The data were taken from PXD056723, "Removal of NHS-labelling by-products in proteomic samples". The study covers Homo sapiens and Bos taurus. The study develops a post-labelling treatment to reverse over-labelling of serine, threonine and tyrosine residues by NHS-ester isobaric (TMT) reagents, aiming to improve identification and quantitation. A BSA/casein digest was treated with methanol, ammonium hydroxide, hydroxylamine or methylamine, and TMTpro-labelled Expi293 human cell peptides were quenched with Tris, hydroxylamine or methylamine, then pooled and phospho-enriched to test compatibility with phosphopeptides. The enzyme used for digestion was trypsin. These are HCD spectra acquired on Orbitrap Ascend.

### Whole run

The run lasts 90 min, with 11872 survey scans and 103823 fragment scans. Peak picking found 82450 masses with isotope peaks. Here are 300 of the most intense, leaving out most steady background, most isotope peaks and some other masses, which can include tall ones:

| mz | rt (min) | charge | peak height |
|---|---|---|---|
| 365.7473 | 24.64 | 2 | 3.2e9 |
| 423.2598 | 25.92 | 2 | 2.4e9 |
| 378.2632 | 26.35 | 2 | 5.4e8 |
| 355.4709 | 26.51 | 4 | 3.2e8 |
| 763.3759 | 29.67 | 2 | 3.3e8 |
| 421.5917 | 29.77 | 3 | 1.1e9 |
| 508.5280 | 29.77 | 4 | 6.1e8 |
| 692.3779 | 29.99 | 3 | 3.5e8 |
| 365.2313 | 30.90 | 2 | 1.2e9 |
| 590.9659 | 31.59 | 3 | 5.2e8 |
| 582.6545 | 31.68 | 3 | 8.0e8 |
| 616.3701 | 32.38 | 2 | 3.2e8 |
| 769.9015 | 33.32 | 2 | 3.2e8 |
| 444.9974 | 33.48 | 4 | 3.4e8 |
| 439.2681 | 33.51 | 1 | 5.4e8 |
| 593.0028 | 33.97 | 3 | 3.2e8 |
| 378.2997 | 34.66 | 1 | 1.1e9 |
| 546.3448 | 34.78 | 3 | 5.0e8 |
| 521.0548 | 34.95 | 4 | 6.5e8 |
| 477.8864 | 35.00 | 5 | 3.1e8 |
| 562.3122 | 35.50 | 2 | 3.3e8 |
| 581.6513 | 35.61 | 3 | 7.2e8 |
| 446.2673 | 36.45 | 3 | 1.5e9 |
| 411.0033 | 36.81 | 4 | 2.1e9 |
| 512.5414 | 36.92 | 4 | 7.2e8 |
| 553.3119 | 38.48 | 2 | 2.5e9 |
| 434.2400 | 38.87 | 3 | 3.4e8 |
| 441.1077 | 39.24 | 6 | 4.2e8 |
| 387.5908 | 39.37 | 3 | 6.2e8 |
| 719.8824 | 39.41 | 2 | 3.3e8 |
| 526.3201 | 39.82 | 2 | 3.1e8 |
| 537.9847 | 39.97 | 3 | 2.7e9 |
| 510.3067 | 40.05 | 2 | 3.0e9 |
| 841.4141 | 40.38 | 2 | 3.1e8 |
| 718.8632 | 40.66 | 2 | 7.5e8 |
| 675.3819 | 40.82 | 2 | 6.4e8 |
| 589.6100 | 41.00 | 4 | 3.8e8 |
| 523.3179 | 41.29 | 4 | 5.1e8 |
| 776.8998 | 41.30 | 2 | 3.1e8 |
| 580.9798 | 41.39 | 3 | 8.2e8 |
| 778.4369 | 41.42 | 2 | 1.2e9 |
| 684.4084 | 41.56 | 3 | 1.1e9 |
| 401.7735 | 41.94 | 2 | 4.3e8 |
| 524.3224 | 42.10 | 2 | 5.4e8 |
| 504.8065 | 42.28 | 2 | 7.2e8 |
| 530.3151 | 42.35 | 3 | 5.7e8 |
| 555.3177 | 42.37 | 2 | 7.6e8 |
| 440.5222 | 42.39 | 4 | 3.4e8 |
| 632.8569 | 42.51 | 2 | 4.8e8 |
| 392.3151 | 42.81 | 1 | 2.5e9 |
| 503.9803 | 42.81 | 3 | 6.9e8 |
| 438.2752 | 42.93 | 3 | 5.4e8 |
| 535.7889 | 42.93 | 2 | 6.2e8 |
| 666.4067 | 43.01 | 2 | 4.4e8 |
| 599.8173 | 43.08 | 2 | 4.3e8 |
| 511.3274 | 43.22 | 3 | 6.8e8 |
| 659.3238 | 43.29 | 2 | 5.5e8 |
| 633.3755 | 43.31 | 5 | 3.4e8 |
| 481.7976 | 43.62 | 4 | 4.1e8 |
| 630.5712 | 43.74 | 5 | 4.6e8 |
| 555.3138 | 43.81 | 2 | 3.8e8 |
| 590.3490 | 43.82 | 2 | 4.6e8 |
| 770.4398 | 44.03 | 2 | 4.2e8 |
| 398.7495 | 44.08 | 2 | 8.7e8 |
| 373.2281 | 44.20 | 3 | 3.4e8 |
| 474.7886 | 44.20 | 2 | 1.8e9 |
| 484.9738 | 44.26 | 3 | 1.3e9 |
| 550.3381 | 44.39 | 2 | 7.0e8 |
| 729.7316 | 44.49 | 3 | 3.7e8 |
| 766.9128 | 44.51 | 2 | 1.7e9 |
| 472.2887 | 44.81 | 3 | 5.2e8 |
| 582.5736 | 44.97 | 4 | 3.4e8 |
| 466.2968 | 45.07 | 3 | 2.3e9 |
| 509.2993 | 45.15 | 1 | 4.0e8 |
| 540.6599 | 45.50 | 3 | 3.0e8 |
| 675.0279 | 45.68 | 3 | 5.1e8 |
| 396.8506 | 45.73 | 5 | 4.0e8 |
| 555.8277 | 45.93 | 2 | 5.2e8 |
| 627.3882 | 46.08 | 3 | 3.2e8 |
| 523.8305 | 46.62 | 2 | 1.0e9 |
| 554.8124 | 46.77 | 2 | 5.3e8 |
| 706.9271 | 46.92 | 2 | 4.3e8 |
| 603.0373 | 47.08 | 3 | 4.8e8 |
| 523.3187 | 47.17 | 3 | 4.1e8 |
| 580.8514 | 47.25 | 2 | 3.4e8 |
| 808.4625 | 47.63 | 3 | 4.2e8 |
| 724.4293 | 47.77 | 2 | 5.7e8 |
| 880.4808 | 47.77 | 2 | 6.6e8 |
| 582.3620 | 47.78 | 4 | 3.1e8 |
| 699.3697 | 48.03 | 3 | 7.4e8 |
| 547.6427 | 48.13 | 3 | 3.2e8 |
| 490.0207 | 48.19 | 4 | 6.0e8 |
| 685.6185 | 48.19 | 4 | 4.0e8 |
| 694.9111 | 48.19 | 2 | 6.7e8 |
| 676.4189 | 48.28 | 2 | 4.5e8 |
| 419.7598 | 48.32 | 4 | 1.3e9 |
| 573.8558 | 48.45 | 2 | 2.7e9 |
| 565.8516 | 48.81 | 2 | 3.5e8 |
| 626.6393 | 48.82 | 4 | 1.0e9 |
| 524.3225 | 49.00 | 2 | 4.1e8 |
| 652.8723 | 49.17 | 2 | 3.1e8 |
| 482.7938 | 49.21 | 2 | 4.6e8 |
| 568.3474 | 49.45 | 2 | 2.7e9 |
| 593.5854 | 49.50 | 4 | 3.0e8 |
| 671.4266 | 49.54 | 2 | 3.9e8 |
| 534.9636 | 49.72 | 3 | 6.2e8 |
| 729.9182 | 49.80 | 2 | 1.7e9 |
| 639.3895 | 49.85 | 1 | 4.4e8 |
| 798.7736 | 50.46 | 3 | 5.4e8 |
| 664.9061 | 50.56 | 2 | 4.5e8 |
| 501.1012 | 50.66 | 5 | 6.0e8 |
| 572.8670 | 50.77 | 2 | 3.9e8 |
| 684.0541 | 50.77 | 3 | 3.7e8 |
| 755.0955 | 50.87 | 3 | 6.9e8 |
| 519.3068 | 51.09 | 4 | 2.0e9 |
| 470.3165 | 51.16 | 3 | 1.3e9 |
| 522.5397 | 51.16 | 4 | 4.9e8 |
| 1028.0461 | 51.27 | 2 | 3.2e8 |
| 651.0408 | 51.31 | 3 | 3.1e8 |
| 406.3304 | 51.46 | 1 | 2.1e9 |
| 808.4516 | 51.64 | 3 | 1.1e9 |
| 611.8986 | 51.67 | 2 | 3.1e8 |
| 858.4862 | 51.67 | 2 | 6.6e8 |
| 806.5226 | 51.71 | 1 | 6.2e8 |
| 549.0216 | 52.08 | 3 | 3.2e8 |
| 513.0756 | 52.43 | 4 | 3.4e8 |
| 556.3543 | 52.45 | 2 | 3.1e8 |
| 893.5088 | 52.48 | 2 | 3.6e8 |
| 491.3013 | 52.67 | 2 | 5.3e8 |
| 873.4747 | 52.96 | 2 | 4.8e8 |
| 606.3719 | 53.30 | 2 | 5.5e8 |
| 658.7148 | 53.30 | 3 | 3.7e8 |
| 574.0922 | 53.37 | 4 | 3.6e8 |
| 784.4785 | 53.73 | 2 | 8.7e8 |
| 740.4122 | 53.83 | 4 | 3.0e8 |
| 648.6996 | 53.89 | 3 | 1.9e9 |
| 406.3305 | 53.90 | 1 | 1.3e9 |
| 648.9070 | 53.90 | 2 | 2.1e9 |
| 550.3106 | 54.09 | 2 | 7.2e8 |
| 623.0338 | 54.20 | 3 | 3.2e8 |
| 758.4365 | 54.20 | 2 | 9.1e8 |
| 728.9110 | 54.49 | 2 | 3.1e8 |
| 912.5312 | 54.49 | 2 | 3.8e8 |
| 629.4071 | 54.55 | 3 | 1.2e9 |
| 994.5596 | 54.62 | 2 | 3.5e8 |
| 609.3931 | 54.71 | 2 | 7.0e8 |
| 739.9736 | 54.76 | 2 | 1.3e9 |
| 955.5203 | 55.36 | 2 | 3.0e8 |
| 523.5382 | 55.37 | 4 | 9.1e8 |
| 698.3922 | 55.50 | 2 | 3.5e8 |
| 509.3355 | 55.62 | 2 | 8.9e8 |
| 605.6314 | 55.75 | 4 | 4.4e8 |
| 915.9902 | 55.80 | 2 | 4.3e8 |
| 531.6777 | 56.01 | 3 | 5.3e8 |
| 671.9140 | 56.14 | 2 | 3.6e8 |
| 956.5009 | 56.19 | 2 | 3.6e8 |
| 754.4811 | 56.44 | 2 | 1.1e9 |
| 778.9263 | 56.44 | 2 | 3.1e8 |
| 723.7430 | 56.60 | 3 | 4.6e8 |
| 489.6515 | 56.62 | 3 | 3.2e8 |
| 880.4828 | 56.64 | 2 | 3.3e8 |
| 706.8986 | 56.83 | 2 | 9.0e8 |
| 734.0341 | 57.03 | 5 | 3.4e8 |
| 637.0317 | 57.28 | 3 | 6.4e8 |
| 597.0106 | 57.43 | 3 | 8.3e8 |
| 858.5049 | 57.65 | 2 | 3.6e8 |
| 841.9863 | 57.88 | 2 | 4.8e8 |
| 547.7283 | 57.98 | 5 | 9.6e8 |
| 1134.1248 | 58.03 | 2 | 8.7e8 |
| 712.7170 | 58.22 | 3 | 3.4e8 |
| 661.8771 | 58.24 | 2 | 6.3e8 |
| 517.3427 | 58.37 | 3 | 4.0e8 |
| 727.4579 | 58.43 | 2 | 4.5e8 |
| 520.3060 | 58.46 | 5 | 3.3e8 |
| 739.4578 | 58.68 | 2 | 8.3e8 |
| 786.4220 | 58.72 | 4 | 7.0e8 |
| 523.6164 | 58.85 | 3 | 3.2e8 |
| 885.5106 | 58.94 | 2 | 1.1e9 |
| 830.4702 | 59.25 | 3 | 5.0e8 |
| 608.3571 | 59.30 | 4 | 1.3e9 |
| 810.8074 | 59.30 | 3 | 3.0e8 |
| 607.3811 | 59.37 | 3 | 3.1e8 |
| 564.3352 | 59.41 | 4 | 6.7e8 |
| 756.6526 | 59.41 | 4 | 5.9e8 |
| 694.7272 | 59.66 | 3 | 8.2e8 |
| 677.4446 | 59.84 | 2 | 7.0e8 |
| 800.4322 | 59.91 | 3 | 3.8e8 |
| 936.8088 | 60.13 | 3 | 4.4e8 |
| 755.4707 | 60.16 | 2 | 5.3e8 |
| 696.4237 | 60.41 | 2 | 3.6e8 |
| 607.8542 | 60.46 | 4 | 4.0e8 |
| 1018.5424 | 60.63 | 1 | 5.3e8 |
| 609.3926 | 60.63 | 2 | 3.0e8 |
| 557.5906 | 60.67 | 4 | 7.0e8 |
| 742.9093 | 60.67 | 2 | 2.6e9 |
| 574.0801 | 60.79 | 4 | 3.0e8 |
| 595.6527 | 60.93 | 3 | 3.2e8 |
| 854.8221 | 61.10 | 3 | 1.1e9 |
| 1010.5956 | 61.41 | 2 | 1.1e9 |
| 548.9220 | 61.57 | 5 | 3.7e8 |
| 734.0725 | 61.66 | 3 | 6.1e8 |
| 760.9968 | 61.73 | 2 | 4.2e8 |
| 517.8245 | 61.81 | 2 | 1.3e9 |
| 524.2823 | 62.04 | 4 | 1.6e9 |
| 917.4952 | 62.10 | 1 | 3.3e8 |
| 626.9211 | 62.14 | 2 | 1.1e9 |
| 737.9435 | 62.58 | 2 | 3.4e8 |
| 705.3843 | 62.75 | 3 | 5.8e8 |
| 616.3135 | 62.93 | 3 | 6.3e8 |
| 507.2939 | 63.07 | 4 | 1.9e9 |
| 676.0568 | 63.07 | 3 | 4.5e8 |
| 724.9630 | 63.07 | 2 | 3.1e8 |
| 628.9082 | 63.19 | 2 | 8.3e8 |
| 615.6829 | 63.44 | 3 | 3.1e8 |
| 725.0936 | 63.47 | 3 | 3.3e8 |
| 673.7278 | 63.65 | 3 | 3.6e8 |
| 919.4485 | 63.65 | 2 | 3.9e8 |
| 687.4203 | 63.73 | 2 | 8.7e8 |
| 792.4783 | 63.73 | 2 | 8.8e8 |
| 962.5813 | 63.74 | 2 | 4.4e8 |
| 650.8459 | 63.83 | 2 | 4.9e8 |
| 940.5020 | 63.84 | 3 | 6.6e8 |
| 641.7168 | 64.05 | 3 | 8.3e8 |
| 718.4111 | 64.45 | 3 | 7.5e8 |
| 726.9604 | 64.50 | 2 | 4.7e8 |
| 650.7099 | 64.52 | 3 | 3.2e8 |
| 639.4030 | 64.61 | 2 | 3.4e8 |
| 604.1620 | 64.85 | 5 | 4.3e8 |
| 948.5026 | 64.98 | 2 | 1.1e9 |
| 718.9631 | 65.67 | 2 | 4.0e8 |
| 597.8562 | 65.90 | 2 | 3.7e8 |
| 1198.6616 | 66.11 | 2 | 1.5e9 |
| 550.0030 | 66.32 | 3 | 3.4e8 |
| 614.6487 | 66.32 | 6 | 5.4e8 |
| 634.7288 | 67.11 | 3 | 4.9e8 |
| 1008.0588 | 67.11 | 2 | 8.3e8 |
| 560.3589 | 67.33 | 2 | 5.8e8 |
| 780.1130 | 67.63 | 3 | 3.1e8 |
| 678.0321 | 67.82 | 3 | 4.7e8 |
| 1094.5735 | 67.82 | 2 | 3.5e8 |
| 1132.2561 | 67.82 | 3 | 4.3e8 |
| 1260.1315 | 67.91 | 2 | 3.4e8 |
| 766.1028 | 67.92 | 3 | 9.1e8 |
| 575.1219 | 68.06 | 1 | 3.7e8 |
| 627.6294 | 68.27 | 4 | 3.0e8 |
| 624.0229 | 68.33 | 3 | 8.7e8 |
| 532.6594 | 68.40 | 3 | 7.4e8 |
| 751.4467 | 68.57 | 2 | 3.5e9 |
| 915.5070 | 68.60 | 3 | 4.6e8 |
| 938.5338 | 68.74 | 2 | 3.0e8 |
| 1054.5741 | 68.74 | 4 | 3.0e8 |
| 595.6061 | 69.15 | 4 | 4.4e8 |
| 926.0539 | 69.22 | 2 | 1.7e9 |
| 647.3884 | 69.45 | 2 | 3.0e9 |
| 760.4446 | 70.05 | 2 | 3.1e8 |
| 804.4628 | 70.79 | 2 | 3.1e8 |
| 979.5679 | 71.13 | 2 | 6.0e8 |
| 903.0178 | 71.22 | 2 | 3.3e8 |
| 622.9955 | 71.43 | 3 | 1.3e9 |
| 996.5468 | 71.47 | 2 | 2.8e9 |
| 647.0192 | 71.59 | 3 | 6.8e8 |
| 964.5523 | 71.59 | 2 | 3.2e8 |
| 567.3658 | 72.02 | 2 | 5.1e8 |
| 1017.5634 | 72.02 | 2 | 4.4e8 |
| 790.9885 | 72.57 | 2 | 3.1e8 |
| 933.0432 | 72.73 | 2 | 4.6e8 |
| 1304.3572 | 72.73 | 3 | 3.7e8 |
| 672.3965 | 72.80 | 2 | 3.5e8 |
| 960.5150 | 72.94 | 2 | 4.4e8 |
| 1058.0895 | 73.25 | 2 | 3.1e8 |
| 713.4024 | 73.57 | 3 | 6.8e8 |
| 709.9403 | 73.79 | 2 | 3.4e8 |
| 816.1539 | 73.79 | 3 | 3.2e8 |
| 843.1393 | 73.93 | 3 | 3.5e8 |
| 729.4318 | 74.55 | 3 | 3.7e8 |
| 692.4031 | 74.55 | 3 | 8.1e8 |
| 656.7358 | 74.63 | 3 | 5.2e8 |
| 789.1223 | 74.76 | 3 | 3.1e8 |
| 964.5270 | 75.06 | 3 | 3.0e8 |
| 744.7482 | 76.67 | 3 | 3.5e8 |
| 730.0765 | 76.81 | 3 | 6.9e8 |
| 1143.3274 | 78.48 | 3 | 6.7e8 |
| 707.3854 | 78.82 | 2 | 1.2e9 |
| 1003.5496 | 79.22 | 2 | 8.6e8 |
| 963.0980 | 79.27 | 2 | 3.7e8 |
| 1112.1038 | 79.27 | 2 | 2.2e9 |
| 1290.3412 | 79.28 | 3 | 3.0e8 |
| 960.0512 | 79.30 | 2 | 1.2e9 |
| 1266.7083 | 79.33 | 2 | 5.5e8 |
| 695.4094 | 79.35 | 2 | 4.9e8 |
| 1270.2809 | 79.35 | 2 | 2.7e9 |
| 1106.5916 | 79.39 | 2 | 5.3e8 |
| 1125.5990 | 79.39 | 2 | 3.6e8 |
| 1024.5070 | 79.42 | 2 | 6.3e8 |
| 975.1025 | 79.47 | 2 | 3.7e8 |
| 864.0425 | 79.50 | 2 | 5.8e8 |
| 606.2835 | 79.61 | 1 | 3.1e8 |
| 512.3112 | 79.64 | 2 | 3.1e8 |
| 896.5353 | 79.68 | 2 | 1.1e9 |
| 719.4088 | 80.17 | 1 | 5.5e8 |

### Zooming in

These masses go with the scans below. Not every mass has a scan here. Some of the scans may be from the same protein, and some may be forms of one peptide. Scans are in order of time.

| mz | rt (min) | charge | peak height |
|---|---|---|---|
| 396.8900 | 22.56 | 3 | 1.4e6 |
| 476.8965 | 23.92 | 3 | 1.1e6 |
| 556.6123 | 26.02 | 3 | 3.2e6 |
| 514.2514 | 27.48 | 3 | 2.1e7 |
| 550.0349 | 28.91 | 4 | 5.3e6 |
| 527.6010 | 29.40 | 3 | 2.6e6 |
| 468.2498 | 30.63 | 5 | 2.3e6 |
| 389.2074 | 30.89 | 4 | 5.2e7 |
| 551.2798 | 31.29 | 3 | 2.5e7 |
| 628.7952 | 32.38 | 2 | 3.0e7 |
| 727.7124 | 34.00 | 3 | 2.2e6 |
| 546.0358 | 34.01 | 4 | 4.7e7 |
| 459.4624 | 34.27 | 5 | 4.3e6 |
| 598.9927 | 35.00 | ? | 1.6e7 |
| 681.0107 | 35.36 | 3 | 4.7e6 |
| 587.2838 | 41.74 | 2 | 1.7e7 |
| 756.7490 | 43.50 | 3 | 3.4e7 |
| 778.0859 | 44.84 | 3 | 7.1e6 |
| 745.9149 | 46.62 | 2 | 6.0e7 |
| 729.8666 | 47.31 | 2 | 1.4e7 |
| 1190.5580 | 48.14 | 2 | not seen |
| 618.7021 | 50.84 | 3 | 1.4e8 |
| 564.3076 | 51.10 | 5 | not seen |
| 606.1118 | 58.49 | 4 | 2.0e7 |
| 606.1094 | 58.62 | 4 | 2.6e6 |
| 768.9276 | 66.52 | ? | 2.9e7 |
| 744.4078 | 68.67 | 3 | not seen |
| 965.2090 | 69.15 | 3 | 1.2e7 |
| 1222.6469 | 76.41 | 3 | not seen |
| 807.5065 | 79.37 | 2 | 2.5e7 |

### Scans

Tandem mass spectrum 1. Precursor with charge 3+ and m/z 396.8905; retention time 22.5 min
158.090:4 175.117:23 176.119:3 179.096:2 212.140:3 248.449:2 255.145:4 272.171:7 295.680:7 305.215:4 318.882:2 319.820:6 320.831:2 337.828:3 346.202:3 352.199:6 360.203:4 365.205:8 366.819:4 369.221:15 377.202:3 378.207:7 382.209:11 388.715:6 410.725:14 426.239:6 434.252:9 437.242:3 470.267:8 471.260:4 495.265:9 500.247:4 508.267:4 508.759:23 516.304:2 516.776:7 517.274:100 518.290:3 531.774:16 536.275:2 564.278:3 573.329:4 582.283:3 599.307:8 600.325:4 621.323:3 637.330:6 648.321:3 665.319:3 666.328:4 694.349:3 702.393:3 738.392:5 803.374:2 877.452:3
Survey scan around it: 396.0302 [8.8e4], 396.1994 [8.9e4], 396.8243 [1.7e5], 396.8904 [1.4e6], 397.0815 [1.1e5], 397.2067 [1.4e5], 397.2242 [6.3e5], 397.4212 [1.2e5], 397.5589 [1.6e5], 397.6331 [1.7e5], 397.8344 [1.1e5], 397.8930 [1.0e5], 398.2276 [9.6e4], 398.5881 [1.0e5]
Candidate: (tmtpro)-ERETPPR, 99%
Peak labels:
- y1, 175.12
- y2, 272.17
- y3, 369.22
- y4, 470.27
- y5, 599.31
- y6++, 378.21
- b1, 434.25
- b2++, 295.68
- b3++, 360.20
- b4++, 410.73
- y1-NH3, 158.09
- y2-NH3, 255.15
- y3-NH3, 352.20
- y5-NH3, 582.28
- y6-NH3, 738.39
- b2-NH3, 573.33
- y1 isotope, 176.12

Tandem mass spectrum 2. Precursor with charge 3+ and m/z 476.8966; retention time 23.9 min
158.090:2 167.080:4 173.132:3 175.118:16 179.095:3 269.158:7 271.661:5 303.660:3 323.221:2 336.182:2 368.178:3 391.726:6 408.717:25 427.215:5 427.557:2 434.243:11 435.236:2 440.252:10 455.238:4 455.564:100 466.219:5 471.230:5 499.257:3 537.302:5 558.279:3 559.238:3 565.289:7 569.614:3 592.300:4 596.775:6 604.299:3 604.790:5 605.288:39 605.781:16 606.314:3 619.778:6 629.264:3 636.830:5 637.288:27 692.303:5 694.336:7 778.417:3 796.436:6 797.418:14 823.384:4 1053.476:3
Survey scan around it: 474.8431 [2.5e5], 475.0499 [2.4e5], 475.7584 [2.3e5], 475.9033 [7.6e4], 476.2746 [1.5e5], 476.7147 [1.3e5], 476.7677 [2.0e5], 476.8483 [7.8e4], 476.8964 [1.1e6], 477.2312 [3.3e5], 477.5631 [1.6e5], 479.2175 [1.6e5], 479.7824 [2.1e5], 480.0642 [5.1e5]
Candidate: (tmtpro)-EMEEQM(ox)RR, 90%
Peak labels:
- y1, 175.12
- y4, 606.31
- y4++, 303.66
- y5++, 368.18
- b2, 565.29
- b3, 694.34
- b4, 823.38
- y1-NH3, 158.09
- y4-CH4SO++, 271.66
- y5-CH4SO++, 336.18
- a2, 537.30
- p-CH4SO+++, 455.56
- p-NH3+++, 471.23

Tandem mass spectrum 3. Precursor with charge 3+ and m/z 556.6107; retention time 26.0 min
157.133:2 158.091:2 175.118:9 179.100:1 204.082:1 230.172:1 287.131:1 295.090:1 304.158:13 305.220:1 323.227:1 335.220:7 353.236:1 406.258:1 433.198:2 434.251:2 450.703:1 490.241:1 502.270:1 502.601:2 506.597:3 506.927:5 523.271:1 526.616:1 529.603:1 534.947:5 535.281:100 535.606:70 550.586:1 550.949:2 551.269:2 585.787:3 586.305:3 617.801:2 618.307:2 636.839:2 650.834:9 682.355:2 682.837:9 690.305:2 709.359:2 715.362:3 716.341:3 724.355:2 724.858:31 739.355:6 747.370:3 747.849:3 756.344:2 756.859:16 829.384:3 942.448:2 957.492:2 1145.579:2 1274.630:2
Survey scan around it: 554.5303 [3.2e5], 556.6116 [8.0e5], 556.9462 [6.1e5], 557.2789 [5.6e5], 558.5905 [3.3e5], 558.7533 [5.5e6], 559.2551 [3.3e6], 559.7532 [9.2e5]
Candidate: (tmtpro)-EM(ox)QLRQEEER, 99%
Peak labels:
- y1, 175.12
- y2, 304.16
- y3, 433.20
- y5, 690.31
- y9++, 617.80
- b1, 434.25
- b3, 709.36
- b7++, 618.31
- b8++, 682.84
- b9++, 747.37
- y1-NH3, 158.09
- y2-NH3, 287.13
- y6-NH3, 829.38
- y7-NH3, 942.45
- y8-H2O++, 535.28
- a1, 406.26
- p-NH3+++, 550.95

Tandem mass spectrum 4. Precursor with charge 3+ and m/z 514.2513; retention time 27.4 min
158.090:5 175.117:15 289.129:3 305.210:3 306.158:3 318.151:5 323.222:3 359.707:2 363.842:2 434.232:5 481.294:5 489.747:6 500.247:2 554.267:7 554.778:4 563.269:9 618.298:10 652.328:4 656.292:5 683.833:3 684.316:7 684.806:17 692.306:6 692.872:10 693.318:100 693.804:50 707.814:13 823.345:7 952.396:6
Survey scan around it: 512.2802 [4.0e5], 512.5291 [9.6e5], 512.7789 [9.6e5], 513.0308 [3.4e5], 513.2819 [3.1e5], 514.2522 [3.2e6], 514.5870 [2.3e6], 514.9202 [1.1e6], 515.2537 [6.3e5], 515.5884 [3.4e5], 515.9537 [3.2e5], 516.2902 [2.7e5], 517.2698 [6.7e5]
Candidate: (tmtpro)-QREMEEQMR, 99%
Peak labels:
- y1, 175.12
- y2, 306.16
- y4, 563.27
- y5, 692.31
- y6, 823.35
- y7, 952.40
- b3++, 359.71
- b5++, 489.75
- b6++, 554.27
- b7++, 618.30
- b8++, 683.83
- y1-NH3, 158.09
- y2-NH3, 289.13
- tag ion, 305.21

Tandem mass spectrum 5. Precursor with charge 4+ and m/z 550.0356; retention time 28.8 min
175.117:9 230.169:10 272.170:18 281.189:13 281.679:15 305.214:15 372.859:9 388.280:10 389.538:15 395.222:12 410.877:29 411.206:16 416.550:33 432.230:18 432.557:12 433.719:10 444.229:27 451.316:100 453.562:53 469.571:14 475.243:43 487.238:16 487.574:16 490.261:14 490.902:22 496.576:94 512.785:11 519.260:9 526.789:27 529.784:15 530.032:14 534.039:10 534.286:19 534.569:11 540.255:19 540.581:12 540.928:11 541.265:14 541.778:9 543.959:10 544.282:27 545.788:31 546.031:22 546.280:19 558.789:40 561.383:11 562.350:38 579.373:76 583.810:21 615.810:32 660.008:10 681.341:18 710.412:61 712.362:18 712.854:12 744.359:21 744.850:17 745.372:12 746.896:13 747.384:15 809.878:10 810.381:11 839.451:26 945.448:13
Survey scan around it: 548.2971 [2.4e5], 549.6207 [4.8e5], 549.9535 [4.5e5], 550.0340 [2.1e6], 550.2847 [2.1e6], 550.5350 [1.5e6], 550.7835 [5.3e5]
Candidate: (tmtpro)-RM(ox)EELHNQEMQK(tmtpro), 99%
Peak labels:
- y1, 451.32
- y2, 579.37
- y3, 710.41
- y4, 839.45
- b4++, 433.72
- b5++, 490.26
- b6++, 558.79
- b6+++, 372.86
- b7++, 615.81
- b7+++, 410.88
- b8+++, 453.56
- b9++, 744.36
- b9+++, 496.58
- b10++, 809.88
- b10+++, 540.26
- y2-NH3, 562.35
- y2-NH3++, 281.68
- tag ion, 305.21
- b10++ isotope, 810.38

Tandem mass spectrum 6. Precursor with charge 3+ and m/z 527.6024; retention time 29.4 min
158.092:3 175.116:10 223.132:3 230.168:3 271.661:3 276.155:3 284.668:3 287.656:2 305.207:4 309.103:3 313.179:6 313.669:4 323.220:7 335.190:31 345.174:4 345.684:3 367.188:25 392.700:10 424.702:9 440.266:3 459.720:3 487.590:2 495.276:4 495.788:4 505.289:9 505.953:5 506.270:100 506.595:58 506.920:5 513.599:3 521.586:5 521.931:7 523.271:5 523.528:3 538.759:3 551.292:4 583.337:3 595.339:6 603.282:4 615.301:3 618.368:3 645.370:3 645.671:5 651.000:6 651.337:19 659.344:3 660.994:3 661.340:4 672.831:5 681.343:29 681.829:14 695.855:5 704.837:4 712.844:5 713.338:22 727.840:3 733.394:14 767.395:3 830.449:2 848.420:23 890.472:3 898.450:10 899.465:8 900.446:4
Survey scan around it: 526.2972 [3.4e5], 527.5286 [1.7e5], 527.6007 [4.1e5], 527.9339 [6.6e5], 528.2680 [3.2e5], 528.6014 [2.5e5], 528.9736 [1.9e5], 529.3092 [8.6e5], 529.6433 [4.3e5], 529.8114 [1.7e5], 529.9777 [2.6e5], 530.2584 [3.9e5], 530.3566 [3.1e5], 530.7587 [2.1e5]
Candidate: (tmtpro)-AELDDTPM(ox)RGR, 99%
Peak labels:
- y1, 175.12
- y6++, 367.19
- y7++, 424.70
- y9++, 538.76
- y10++, 603.28
- b2, 505.29
- b3, 618.37
- b4, 733.39
- b5, 848.42
- y1-NH3, 158.09
- y5-NH3, 615.30
- y6-CH4SO++, 335.19
- y7-CH4SO++, 392.70
- p-CH4SO+++, 506.27
- p-H2O+++, 521.59
- p-NH3+++, 521.93

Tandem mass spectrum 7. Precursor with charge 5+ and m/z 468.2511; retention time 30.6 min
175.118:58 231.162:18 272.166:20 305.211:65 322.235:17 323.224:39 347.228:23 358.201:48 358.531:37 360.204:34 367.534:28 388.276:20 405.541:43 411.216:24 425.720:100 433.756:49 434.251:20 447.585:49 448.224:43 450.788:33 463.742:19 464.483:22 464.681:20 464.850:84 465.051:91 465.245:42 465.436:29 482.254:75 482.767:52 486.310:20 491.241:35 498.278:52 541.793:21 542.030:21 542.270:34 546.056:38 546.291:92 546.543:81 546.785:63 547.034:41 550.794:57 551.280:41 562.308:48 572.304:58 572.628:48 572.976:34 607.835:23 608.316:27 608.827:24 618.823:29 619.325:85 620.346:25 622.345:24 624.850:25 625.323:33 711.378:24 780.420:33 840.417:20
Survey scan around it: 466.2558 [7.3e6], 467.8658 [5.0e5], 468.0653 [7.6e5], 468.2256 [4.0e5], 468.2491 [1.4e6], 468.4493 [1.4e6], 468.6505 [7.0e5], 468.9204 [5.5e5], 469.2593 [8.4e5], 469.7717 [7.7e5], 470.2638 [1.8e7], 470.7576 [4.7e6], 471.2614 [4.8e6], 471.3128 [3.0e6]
Candidate: (tmtpro)-RMEELHNQEMQK(tmtpro)R, 90%
Peak labels:
- y1, 175.12
- y4++, 433.76
- y5++, 498.28
- y6++, 562.31
- y7++, 619.33
- b1++, 231.16
- b4++, 425.72
- b5++, 482.25
- b6++, 550.79
- b6+++, 367.53
- b7+++, 405.54
- b8+++, 448.22
- b9+++, 491.24
- b6-H2O++, 541.79
- b6-NH3++, 542.27
- p-NH3^5, 464.85
- tag ion, 305.21
- p-NH3^5 isotope, 465.05

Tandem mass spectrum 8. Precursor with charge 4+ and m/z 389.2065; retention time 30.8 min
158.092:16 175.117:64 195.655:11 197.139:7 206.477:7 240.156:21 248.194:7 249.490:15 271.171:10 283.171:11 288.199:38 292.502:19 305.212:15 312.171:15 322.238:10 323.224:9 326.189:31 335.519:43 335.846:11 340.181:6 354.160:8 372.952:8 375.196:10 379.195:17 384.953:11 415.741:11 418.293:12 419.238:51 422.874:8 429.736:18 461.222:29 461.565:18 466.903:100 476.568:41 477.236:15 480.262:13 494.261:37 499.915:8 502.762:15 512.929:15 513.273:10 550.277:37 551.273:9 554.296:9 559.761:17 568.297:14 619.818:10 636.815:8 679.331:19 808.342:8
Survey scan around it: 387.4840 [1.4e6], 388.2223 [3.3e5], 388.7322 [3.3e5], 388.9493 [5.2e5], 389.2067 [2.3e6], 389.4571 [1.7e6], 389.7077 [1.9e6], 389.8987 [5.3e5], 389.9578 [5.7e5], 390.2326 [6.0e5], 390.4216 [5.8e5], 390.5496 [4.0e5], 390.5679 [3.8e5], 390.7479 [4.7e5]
Candidate: (tmtpro)-RREEEMMIR, 85%
Peak labels:
- y1, 175.12
- y2, 288.20
- y3, 419.24
- y4, 550.28
- y5, 679.33
- b2+++, 206.48
- b3+++, 249.49
- b4+++, 292.50
- b5++, 502.76
- b5+++, 335.52
- b6++, 568.30
- b6+++, 379.20
- b7+++, 422.87
- y1-NH3, 158.09
- y2-NH3, 271.17
- b4-NH3++, 429.74
- b5-NH3++, 494.26
- p-NH3++++, 384.95
- tag ion, 305.21

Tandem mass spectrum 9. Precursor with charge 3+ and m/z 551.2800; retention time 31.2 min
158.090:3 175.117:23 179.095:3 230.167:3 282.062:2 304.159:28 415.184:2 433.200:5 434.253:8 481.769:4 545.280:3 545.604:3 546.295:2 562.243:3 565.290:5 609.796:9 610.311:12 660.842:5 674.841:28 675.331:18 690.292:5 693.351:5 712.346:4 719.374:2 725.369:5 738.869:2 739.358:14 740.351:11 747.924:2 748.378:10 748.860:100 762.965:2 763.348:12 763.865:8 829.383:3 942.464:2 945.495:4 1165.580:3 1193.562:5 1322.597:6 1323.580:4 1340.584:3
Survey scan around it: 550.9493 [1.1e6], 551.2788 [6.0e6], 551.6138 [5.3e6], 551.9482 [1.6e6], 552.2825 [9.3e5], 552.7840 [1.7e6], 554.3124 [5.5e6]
Compared with scan 3, the neutral mass is about 15.99 Da lighter. Shared peaks include scan 3's b1, y1, y2, y3 and y5. Shifted by that mass, divided by the ion's charge: that scan's b3 to 693.35, b7++ to 610.31, b8++ to 674.84, b9++ to 739.36, y9++ to 609.80.
Candidate: (tmtpro)-EMQLRQEEER, 99%
Peak labels:
- y1, 175.12
- y2, 304.16
- y3, 433.20
- y4, 562.24
- y5, 690.29
- y9++, 609.80
- b1, 434.25
- b2, 565.29
- b3, 693.35
- b5++, 481.77
- b7++, 610.31
- b8++, 674.84
- b9++, 739.36
- y1-NH3, 158.09
- y3-H2O, 415.18
- y6-NH3, 829.38
- y7-NH3, 942.46
- b3-H2O, 675.33
- b5-NH3, 945.50
- p-H2O+++, 545.28
- p-NH3+++, 545.60

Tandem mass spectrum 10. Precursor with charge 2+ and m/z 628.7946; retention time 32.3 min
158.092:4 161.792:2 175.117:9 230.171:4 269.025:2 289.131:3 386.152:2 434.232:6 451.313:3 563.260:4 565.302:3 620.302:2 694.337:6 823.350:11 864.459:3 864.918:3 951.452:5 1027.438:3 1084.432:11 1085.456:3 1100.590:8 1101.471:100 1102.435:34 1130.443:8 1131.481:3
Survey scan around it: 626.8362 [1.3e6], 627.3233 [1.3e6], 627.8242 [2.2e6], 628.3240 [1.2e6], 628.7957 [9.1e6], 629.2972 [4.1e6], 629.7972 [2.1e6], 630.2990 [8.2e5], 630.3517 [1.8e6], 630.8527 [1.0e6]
Against scan 4, this peptide measures about 284.16 Da lighter. The peaks in common include that scan's y1, y4 and y6.
Candidate: (tmtpro)-EMEEQMR, 99%
Peak labels:
- y1, 175.12
- y4, 563.26
- y6, 823.35
- b2, 565.30
- b3, 694.34
- b5, 951.45
- y1-NH3, 158.09
- y2-NH3, 289.13

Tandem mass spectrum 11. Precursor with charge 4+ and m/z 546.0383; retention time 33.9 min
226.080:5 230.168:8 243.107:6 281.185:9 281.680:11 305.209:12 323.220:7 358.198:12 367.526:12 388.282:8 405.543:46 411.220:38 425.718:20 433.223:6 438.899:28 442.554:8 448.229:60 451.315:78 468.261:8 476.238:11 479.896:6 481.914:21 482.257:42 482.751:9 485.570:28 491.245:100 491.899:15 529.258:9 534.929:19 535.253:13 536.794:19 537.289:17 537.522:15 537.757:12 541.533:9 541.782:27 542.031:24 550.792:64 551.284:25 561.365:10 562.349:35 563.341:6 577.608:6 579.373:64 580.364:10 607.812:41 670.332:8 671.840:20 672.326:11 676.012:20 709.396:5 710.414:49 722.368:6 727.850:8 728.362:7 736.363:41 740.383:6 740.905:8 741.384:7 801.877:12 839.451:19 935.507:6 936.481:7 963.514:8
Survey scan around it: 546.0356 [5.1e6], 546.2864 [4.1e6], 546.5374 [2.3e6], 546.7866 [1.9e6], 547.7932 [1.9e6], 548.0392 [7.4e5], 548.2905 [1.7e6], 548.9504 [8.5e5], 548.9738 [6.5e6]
Compared with scan 5, the neutral mass is about 15.99 Da lighter. The peaks in common include scan 5's y1, y2, y3 and y4. Moved by the same mass, divided by the ion's charge: that scan's b4++ to 425.72, b5++ to 482.26, b6++ to 550.79, b6+++ to 367.53, b7++ to 607.81.
Candidate: (tmtpro)-RMEELHNQEMQK(tmtpro), 99%
Peak labels:
- y1, 451.32
- y2, 579.37
- y3, 710.41
- y4, 839.45
- b4++, 425.72
- b5, 963.51
- b5++, 482.26
- b6++, 550.79
- b6+++, 367.53
- b7++, 607.81
- b7+++, 405.54
- b8++, 671.84
- b8+++, 448.23
- b9++, 736.36
- b9+++, 491.25
- b10++, 801.88
- b10+++, 534.93
- b11+++, 577.61
- y2-H2O, 561.37
- y2-NH3, 562.35
- y2-NH3++, 281.68
- y4-H2O++, 411.22
- y9-NH3++, 722.37
- b9-NH3++, 727.85
- p-H2O++++, 541.53
- p-NH3++++, 541.78
- NQ internal, 243.11
- tag ion, 305.21
- p-NH3++++ isotope, 542.03

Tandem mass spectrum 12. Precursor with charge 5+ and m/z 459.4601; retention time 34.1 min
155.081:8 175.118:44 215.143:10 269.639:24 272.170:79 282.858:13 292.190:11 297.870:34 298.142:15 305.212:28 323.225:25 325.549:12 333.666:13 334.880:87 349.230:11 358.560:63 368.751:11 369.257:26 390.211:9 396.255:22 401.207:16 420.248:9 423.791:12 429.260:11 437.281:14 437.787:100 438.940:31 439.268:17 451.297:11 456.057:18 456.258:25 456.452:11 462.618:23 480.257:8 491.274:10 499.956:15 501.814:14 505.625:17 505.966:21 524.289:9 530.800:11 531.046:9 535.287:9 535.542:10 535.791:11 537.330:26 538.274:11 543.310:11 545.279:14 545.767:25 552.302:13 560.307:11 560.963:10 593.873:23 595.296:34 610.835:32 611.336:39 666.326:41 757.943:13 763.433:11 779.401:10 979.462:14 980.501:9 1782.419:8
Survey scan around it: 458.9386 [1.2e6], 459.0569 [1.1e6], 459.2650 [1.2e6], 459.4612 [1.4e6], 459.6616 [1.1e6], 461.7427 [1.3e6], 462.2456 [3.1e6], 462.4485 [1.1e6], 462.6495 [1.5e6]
Candidate: (tmtpro)-K(tmtpro)HQALQAEIAGHEPR, 99%
Peak labels:
- y1, 175.12
- y2, 272.17
- y3, 401.21
- y4, 538.27
- y4++, 269.64
- y5, 595.30
- y6, 666.33
- y6++, 333.67
- y7, 779.40
- y7++, 390.21
- b1++, 369.26
- b2++, 437.79
- b2+++, 292.19
- b3++, 501.81
- b3+++, 334.88
- b4++, 537.33
- b4+++, 358.56
- b5++, 593.87
- b5+++, 396.26
- b6+++, 438.94
- b7+++, 462.62
- b8++, 757.94
- b8+++, 505.63
- y10-H2O++, 545.28
- y10-NH3++, 545.77
- p-NH3^5, 456.06
- tag ion, 305.21
- p-NH3^5 isotope, 456.26

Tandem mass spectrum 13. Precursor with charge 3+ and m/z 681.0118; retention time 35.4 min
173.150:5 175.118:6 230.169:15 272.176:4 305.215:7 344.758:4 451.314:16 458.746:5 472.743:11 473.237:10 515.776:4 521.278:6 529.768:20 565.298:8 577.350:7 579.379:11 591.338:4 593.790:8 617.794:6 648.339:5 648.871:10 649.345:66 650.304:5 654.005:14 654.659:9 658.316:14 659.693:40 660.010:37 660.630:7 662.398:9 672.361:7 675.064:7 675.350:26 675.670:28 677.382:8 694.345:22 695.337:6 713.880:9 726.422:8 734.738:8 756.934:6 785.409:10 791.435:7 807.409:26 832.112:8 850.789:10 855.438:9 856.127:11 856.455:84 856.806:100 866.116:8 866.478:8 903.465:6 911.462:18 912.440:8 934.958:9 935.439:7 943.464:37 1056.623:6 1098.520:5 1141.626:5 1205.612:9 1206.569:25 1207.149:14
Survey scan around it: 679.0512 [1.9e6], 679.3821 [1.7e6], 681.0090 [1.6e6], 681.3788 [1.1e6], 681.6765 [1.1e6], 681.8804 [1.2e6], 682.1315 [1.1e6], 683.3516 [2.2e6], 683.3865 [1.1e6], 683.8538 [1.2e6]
Candidate: (tmtpro)-MEELHNQEM(ox)QK(tmtpro), 99%
Peak labels:
- y1, 451.31
- y2, 579.38
- y3, 726.42
- b2, 565.30
- b3, 694.35
- b4, 807.41
- b5++, 472.74
- b6++, 529.77
- b7++, 593.79
- b8++, 658.32
- p-NH3+++, 675.35
- tag ion, 305.22

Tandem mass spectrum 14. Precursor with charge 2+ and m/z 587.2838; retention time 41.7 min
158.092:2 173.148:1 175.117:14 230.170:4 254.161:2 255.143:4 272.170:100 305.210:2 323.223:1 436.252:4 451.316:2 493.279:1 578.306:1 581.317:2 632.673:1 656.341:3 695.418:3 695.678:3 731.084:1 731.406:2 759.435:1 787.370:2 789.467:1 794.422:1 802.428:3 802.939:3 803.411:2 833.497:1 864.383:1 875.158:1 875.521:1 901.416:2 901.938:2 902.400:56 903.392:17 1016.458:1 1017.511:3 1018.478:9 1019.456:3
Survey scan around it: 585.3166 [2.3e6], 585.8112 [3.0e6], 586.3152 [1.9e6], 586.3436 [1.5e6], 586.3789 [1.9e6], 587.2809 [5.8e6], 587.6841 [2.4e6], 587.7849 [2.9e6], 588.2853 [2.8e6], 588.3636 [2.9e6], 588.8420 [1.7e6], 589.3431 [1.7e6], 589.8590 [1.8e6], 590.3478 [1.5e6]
Candidate: (tmtpro)-MGYMDPR, 99%
Peak labels:
- y1, 175.12
- y2, 272.17
- b1, 436.25
- b2, 493.28
- b3, 656.34
- b4, 787.37
- b5, 902.40
- y1-NH3, 158.09
- y2-H2O, 254.16
- y2-NH3, 255.14
- tag ion, 305.21

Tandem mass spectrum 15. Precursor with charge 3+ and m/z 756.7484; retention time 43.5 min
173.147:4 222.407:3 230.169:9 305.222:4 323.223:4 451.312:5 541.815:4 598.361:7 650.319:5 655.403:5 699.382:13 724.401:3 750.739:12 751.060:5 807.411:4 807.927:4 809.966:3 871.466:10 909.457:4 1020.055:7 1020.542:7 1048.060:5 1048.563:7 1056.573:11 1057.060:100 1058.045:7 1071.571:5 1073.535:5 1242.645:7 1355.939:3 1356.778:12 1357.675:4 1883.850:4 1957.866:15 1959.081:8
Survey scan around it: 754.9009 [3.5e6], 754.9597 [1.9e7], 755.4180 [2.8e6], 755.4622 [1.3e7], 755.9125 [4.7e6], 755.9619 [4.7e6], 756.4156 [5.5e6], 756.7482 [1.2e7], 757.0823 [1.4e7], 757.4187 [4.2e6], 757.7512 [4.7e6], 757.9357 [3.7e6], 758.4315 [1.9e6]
Candidate: (tmtpro)-SEEK(tmtpro)ISDSEGFK(tmtpro), 99%
Peak labels:
- y1, 451.31
- y3, 655.40
- y5, 871.47
- y7, 1073.54
- y9++, 809.97
- b3, 650.32
- b4++, 541.82
- b5++, 598.36
- b7++, 699.38
- b9++, 807.41
- b11++, 909.46
- p-H2O+++, 750.74
- p-NH3+++, 751.06

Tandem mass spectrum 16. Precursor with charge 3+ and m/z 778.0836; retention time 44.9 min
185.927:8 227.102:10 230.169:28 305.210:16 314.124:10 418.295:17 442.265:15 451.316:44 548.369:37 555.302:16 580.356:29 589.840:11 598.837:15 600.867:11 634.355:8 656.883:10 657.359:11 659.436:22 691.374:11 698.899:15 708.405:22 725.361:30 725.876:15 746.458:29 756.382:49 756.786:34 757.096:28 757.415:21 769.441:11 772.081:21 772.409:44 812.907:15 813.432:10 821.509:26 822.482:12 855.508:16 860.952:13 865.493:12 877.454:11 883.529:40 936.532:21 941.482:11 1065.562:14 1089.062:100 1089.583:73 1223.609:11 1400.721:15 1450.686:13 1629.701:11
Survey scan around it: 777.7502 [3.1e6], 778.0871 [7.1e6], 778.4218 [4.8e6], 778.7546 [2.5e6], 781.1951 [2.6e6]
Candidate: (tmtpro)-LIQSHPESAEDLQEK(tmtpro), 99%
Peak labels:
- y1, 451.32
- y2, 580.36
- y3, 708.41
- y4, 821.51
- y5, 936.53
- y6, 1065.56
- y10++, 725.36
- b1, 418.30
- b3, 659.44
- b4, 746.46
- b5, 883.53
- b5++, 442.27
- b8++, 598.84
- b9++, 634.36
- b11++, 756.38
- b14++, 941.48
- b8-H2O++, 589.84
- p-H2O+++, 772.08
- p-NH3+++, 772.41
- tag ion, 305.21

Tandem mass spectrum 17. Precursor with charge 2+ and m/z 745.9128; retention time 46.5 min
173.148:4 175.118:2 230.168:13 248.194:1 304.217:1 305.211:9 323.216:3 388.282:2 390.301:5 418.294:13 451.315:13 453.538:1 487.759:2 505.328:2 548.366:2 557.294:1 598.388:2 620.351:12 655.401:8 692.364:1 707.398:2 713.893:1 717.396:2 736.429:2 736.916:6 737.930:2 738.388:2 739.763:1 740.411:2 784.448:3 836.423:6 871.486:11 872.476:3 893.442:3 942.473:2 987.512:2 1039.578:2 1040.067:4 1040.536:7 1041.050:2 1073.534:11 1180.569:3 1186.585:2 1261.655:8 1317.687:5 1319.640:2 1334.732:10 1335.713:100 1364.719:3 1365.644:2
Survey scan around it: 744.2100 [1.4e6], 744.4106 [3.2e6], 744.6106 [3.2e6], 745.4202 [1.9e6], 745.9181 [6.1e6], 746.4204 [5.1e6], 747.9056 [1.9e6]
Relative to scan 15, the neutral mass is about 777.41 Da lighter. Recurring here: scan 15's y1, y3, y5 and y7.
Candidate: (tmtpro)-ISDSEGFK(tmtpro), 99%
Peak labels:
- y1, 451.32
- y2, 598.39
- y3, 655.40
- y4, 784.45
- y5, 871.49
- y7, 1073.53
- b1, 418.29
- b2, 505.33
- b3, 620.35
- b4, 707.40
- b5, 836.42
- b6, 893.44
- b7, 1040.54
- a1, 390.30
- p-H2O++, 736.92
- tag ion, 305.21

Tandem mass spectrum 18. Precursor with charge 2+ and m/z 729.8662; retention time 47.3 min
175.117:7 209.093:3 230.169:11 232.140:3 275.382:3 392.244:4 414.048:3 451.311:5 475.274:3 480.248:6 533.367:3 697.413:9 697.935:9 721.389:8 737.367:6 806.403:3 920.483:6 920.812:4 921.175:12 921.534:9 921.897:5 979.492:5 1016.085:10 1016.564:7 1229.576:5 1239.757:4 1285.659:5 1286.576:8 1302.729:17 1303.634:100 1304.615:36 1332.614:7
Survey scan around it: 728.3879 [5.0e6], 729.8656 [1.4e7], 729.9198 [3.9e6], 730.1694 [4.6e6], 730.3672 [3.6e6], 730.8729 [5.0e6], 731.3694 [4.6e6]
Candidate: (tmtpro)-SSEEIESAFR, 70%
Peak labels:
- y1, 175.12
- y4, 480.25
- b1, 392.24
- b4, 737.37
- b6, 979.49

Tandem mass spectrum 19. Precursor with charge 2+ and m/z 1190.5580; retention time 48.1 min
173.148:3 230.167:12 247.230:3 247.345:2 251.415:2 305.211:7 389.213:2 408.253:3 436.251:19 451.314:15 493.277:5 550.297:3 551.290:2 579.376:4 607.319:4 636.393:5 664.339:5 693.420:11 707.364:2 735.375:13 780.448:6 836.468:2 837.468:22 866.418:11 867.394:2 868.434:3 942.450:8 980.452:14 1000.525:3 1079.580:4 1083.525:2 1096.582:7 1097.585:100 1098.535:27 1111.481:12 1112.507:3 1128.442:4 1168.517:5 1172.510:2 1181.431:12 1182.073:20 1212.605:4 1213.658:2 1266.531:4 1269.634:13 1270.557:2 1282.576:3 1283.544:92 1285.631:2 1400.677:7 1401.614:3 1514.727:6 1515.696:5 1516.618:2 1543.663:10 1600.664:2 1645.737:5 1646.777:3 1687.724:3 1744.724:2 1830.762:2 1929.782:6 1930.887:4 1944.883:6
Candidate: (tmtpro)-MGGGGAMNMGDPYGSGGQK(tmtpro), 99%
Peak labels:
- y1, 451.31
- y2, 579.38
- y3, 636.39
- y4, 693.42
- y5, 780.45
- y6, 837.47
- y7, 1000.53
- y8, 1097.59
- y9, 1212.61
- y10, 1269.63
- y11, 1400.68
- y12, 1514.73
- y13, 1645.74
- y18, 1944.88
- b1, 436.25
- b2, 493.28
- b3, 550.30
- b4, 607.32
- b5, 664.34
- b6, 735.38
- b7, 866.42
- b8, 980.45
- b9, 1111.48
- b10, 1168.52
- b11, 1283.54
- b13, 1543.66
- b14, 1600.66
- b15, 1687.72
- b16, 1744.72
- y8-H2O, 1079.58
- b11-NH3, 1266.53
- a1, 408.25
- p-NH3++, 1182.07
- tag ion, 305.21

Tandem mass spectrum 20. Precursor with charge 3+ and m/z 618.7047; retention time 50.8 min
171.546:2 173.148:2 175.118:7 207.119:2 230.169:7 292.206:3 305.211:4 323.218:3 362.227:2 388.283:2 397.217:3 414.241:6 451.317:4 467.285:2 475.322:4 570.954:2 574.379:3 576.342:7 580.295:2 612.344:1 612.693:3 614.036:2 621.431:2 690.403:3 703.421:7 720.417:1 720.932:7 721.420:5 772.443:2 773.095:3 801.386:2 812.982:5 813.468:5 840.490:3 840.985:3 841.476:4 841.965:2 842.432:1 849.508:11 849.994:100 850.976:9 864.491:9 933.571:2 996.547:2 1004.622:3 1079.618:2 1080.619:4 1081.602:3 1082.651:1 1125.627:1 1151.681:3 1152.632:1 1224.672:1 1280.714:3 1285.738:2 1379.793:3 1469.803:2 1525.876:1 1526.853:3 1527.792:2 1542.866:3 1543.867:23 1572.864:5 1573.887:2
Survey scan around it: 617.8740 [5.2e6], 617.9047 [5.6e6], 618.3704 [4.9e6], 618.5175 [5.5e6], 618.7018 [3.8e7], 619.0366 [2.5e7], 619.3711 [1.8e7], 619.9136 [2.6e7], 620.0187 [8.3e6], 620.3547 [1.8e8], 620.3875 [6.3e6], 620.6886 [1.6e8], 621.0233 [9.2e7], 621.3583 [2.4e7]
Candidate: (tmtpro)-GIVEFASK(tmtpro)PAAR, 99%
Peak labels:
- y1, 175.12
- y4, 414.24
- y6, 933.57
- y6++, 467.29
- y7, 1004.62
- y8, 1151.68
- y8++, 576.34
- y9, 1280.71
- y10, 1379.79
- y10++, 690.40
- b1, 362.23
- b2, 475.32
- b3, 574.38
- b4, 703.42
- b8++, 720.93
- b11++, 840.49
- y4-NH3, 397.22
- p-H2O+++, 612.69
- tag ion, 305.21
- b11++ isotope, 840.99

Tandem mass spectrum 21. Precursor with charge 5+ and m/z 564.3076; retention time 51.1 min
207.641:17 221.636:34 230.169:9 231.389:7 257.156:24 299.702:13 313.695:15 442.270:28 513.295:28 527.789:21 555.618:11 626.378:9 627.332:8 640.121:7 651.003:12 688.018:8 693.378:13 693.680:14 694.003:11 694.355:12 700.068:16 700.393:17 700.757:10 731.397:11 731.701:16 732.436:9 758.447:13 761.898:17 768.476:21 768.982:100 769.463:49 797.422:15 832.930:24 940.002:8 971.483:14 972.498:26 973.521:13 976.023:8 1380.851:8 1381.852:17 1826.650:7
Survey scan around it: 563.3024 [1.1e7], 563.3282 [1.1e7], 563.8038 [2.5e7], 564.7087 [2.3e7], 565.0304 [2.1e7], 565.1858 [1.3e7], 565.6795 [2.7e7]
Candidate: (tmtpro)-HALLEADVAAHQDRIDGITIQAR, 99%
Peak labels:
- y7, 758.45
- y12++, 693.38
- y13++, 761.90
- y14++, 797.42
- y15++, 832.93
- y15+++, 555.62
- y17++, 940.00
- y19+++, 693.68
- y20+++, 731.40
- b1, 442.27
- b1++, 221.64
- b2++, 257.16
- b3, 626.38
- b3++, 313.70
- b7++, 527.79

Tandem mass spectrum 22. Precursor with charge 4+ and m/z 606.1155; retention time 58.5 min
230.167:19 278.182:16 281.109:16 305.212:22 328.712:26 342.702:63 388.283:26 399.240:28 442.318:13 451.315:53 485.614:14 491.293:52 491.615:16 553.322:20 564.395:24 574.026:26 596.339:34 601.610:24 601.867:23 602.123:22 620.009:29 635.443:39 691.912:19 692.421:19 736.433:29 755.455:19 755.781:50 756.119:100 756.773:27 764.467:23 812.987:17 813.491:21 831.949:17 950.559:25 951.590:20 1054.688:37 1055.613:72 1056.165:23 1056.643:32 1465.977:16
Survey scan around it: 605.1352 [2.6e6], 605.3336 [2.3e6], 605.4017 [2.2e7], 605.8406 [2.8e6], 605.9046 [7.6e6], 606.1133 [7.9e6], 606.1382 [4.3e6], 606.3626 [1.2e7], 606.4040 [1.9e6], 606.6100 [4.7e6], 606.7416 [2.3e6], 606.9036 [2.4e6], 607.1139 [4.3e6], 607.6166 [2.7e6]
Candidate: (tmtpro)-LHELNQK(tmtpro)WEALK(tmtpro), 90%
Peak labels:
- y1, 451.32
- y2, 564.40
- y3, 635.44
- y4, 764.47
- y5, 950.56
- y8++, 812.99
- b2++, 278.18
- b3++, 342.70
- b4++, 399.24
- b7++, 736.43
- b7+++, 491.29
- b8+++, 553.32
- b9+++, 596.34
- b10+++, 620.01
- p-H2O++++, 601.61
- p-NH3++++, 601.87
- tag ion, 305.21
- p-NH3++++ isotope, 602.12
- y8++ isotope, 813.49

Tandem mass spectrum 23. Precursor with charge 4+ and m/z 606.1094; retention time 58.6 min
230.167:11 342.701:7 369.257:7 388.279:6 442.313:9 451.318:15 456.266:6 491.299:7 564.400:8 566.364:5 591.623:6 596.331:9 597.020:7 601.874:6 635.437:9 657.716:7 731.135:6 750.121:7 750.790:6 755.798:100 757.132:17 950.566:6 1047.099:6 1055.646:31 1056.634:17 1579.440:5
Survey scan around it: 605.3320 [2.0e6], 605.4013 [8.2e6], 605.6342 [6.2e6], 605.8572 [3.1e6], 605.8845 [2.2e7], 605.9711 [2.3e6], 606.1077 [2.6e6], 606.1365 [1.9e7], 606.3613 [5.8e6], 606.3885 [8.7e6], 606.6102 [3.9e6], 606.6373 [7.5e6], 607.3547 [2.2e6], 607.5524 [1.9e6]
Same precursor as scan 22 and at about the same time. Shared peaks include that scan's b3++, b7+++, b9+++, y1, y2, y3 and y5.
Candidate: (tmtpro)-LHELNQK(tmtpro)WEALK(tmtpro), 99%
Peak labels:
- y1, 451.32
- y2, 564.40
- y3, 635.44
- y5, 950.57
- b3++, 342.70
- b5++, 456.27
- b7+++, 491.30
- b9+++, 596.33
- b11+++, 657.72

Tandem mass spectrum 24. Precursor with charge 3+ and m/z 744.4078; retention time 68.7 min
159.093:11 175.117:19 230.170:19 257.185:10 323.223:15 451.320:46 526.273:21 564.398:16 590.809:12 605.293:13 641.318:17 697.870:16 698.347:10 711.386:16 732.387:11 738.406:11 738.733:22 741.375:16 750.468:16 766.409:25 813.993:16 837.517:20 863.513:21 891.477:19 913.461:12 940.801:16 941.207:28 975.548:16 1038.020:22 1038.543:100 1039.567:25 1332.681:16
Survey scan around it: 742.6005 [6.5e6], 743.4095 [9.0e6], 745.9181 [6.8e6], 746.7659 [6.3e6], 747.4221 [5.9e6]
Candidate: (tmtpro)-FNRDVDETISWIK(tmtpro), 99%
Peak labels:
- y1, 451.32
- y2, 564.40
- y4, 837.52
- b6++, 526.27
- b7++, 590.81
- b8++, 641.32
- b9++, 697.87
- b10++, 741.38
- b10-H2O++, 732.39
- p-H2O+++, 738.41
- p-NH3+++, 738.73
- Imm-W, 159.09

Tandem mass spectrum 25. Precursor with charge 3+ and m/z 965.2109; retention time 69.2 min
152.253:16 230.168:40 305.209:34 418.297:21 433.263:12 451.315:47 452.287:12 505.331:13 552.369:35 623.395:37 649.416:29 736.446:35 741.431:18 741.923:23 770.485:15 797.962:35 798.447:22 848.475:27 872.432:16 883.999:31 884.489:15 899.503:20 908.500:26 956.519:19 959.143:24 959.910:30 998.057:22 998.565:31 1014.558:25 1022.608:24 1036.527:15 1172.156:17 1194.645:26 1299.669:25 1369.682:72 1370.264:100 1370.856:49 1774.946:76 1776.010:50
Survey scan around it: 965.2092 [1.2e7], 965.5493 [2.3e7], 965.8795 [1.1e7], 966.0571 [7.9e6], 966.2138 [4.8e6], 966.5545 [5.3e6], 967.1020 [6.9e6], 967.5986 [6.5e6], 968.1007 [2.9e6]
Candidate: (tmtpro)-SLSAQEEK(tmtpro)ITALDEFATK(tmtpro), 99%
Peak labels:
- y1, 451.32
- y2, 552.37
- y3, 623.40
- y4, 770.49
- y5, 899.50
- y6, 1014.56
- b2, 505.33
- b8++, 741.43
- b9++, 797.96
- b10++, 848.48
- b11++, 884.00
- b13++, 998.06
- b13++ isotope, 998.57

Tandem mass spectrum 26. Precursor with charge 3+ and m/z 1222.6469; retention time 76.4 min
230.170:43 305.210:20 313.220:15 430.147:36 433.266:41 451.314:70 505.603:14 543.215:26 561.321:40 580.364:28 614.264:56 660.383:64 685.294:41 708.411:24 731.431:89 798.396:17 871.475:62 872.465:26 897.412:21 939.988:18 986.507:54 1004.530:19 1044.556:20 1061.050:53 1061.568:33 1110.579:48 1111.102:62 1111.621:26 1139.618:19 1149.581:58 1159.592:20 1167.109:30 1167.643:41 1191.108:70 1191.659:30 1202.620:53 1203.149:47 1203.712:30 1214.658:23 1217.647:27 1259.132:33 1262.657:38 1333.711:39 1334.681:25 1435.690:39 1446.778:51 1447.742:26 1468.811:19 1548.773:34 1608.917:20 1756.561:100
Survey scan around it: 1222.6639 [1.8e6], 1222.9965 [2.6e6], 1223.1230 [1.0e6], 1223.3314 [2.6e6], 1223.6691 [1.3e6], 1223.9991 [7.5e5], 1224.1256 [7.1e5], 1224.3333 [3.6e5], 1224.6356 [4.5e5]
Candidate: (tmtpro)-QQVAPTDDETGK(tmtpro)ELVLALYDYQEK(tmtpro), 99%
Peak labels:
- y1, 451.31
- y2, 580.36
- y3, 708.41
- y4, 871.48
- y5, 986.51
- y6, 1149.58
- y7, 1262.66
- y8, 1333.71
- y9, 1446.78
- b1, 433.27
- b2, 561.32
- b3, 660.38
- b4, 731.43
- b7, 1044.56
- b8, 1159.59
- b12++, 939.99
- b13++, 1004.53
- b14++, 1061.05
- b15++, 1110.58
- tag ion, 305.21

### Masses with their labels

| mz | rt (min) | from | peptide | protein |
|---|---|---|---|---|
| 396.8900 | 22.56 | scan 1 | (tmtpro)-ERETPPR | SFPQ |
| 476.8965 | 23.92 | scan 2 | (tmtpro)-EMEEQM(ox)RR | SFPQ |
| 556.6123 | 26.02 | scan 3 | (tmtpro)-EM(ox)QLRQEEER | SFPQ |
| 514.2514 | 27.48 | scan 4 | (tmtpro)-QREMEEQMR | SFPQ |
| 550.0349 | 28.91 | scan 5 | (tmtpro)-RM(ox)EELHNQEMQK(tmtpro) | SFPQ |
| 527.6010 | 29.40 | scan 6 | (tmtpro)-AELDDTPM(ox)RGR | SFPQ |
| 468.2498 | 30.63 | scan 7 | (tmtpro)-RMEELHNQEMQK(tmtpro)R | SFPQ |
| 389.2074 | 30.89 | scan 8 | (tmtpro)-RREEEMMIR | SFPQ |
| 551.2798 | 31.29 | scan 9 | (tmtpro)-EMQLRQEEER | SFPQ |
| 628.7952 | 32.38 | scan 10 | (tmtpro)-EMEEQMR | SFPQ |
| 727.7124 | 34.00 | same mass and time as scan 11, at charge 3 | (tmtpro)-RMEELHNQEMQK(tmtpro) | SFPQ |
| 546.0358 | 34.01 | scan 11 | (tmtpro)-RMEELHNQEMQK(tmtpro) | SFPQ |
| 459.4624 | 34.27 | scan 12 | (tmtpro)-K(tmtpro)HQALQAEIAGHEPR | SPTAN1 |
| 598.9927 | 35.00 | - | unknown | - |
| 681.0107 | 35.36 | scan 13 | (tmtpro)-MEELHNQEM(ox)QK(tmtpro) | SFPQ |
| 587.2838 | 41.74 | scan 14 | (tmtpro)-MGYMDPR | SFPQ |
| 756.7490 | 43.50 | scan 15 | (tmtpro)-SEEK(tmtpro)ISDSEGFK(tmtpro) | SFPQ |
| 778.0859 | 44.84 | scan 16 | (tmtpro)-LIQSHPESAEDLQEK(tmtpro) | SPTAN1 |
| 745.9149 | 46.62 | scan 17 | (tmtpro)-ISDSEGFK(tmtpro) | SFPQ |
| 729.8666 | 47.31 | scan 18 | (tmtpro)-SSEEIESAFR (uncertain) | SPTAN1, if the peptide is right |
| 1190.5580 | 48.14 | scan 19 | (tmtpro)-MGGGGAMNMGDPYGSGGQK(tmtpro) | SFPQ |
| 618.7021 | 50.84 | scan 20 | (tmtpro)-GIVEFASK(tmtpro)PAAR | SFPQ |
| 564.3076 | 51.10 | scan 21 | (tmtpro)-HALLEADVAAHQDRIDGITIQAR | SPTAN1 |
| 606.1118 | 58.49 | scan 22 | (tmtpro)-LHELNQK(tmtpro)WEALK(tmtpro) | SPTAN1 |
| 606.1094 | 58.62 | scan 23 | (tmtpro)-LHELNQK(tmtpro)WEALK(tmtpro) | SPTAN1 |
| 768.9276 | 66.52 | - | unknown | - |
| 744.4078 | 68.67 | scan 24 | (tmtpro)-FNRDVDETISWIK(tmtpro) | SPTAN1 |
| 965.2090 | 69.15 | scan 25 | (tmtpro)-SLSAQEEK(tmtpro)ITALDEFATK(tmtpro) | SPTAN1 |
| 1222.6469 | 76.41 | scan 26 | (tmtpro)-QQVAPTDDETGK(tmtpro)ELVLALYDYQEK(tmtpro) | SPTAN1 |
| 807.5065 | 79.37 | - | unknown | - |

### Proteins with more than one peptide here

- Scans 1, 2, 3, 4, 5, 6, 7, 8, 9, 10, 11, 13, 14, 15, 17, 19 and 20: 15 peptides of Splicing factor, proline- and glutamine-rich (SFPQ, P23246). These scans cover residues 268-279, 350-360, 414-425, 473-479, 548-560, 562-571, 573-591, 600-606 and 612-630 of its 707 residues.
- Scans 12, 16, 21, 22, 23, 24, 25 and 26: 7 peptides of Spectrin alpha chain, non-erythrocytic 1 (SPTAN1, Q13813). These scans cover residues 260-272, 515-532, 720-742, 825-839, 865-876, 958-981 and 1299-1313 of its 2472 residues. Scan 18 may belong here too.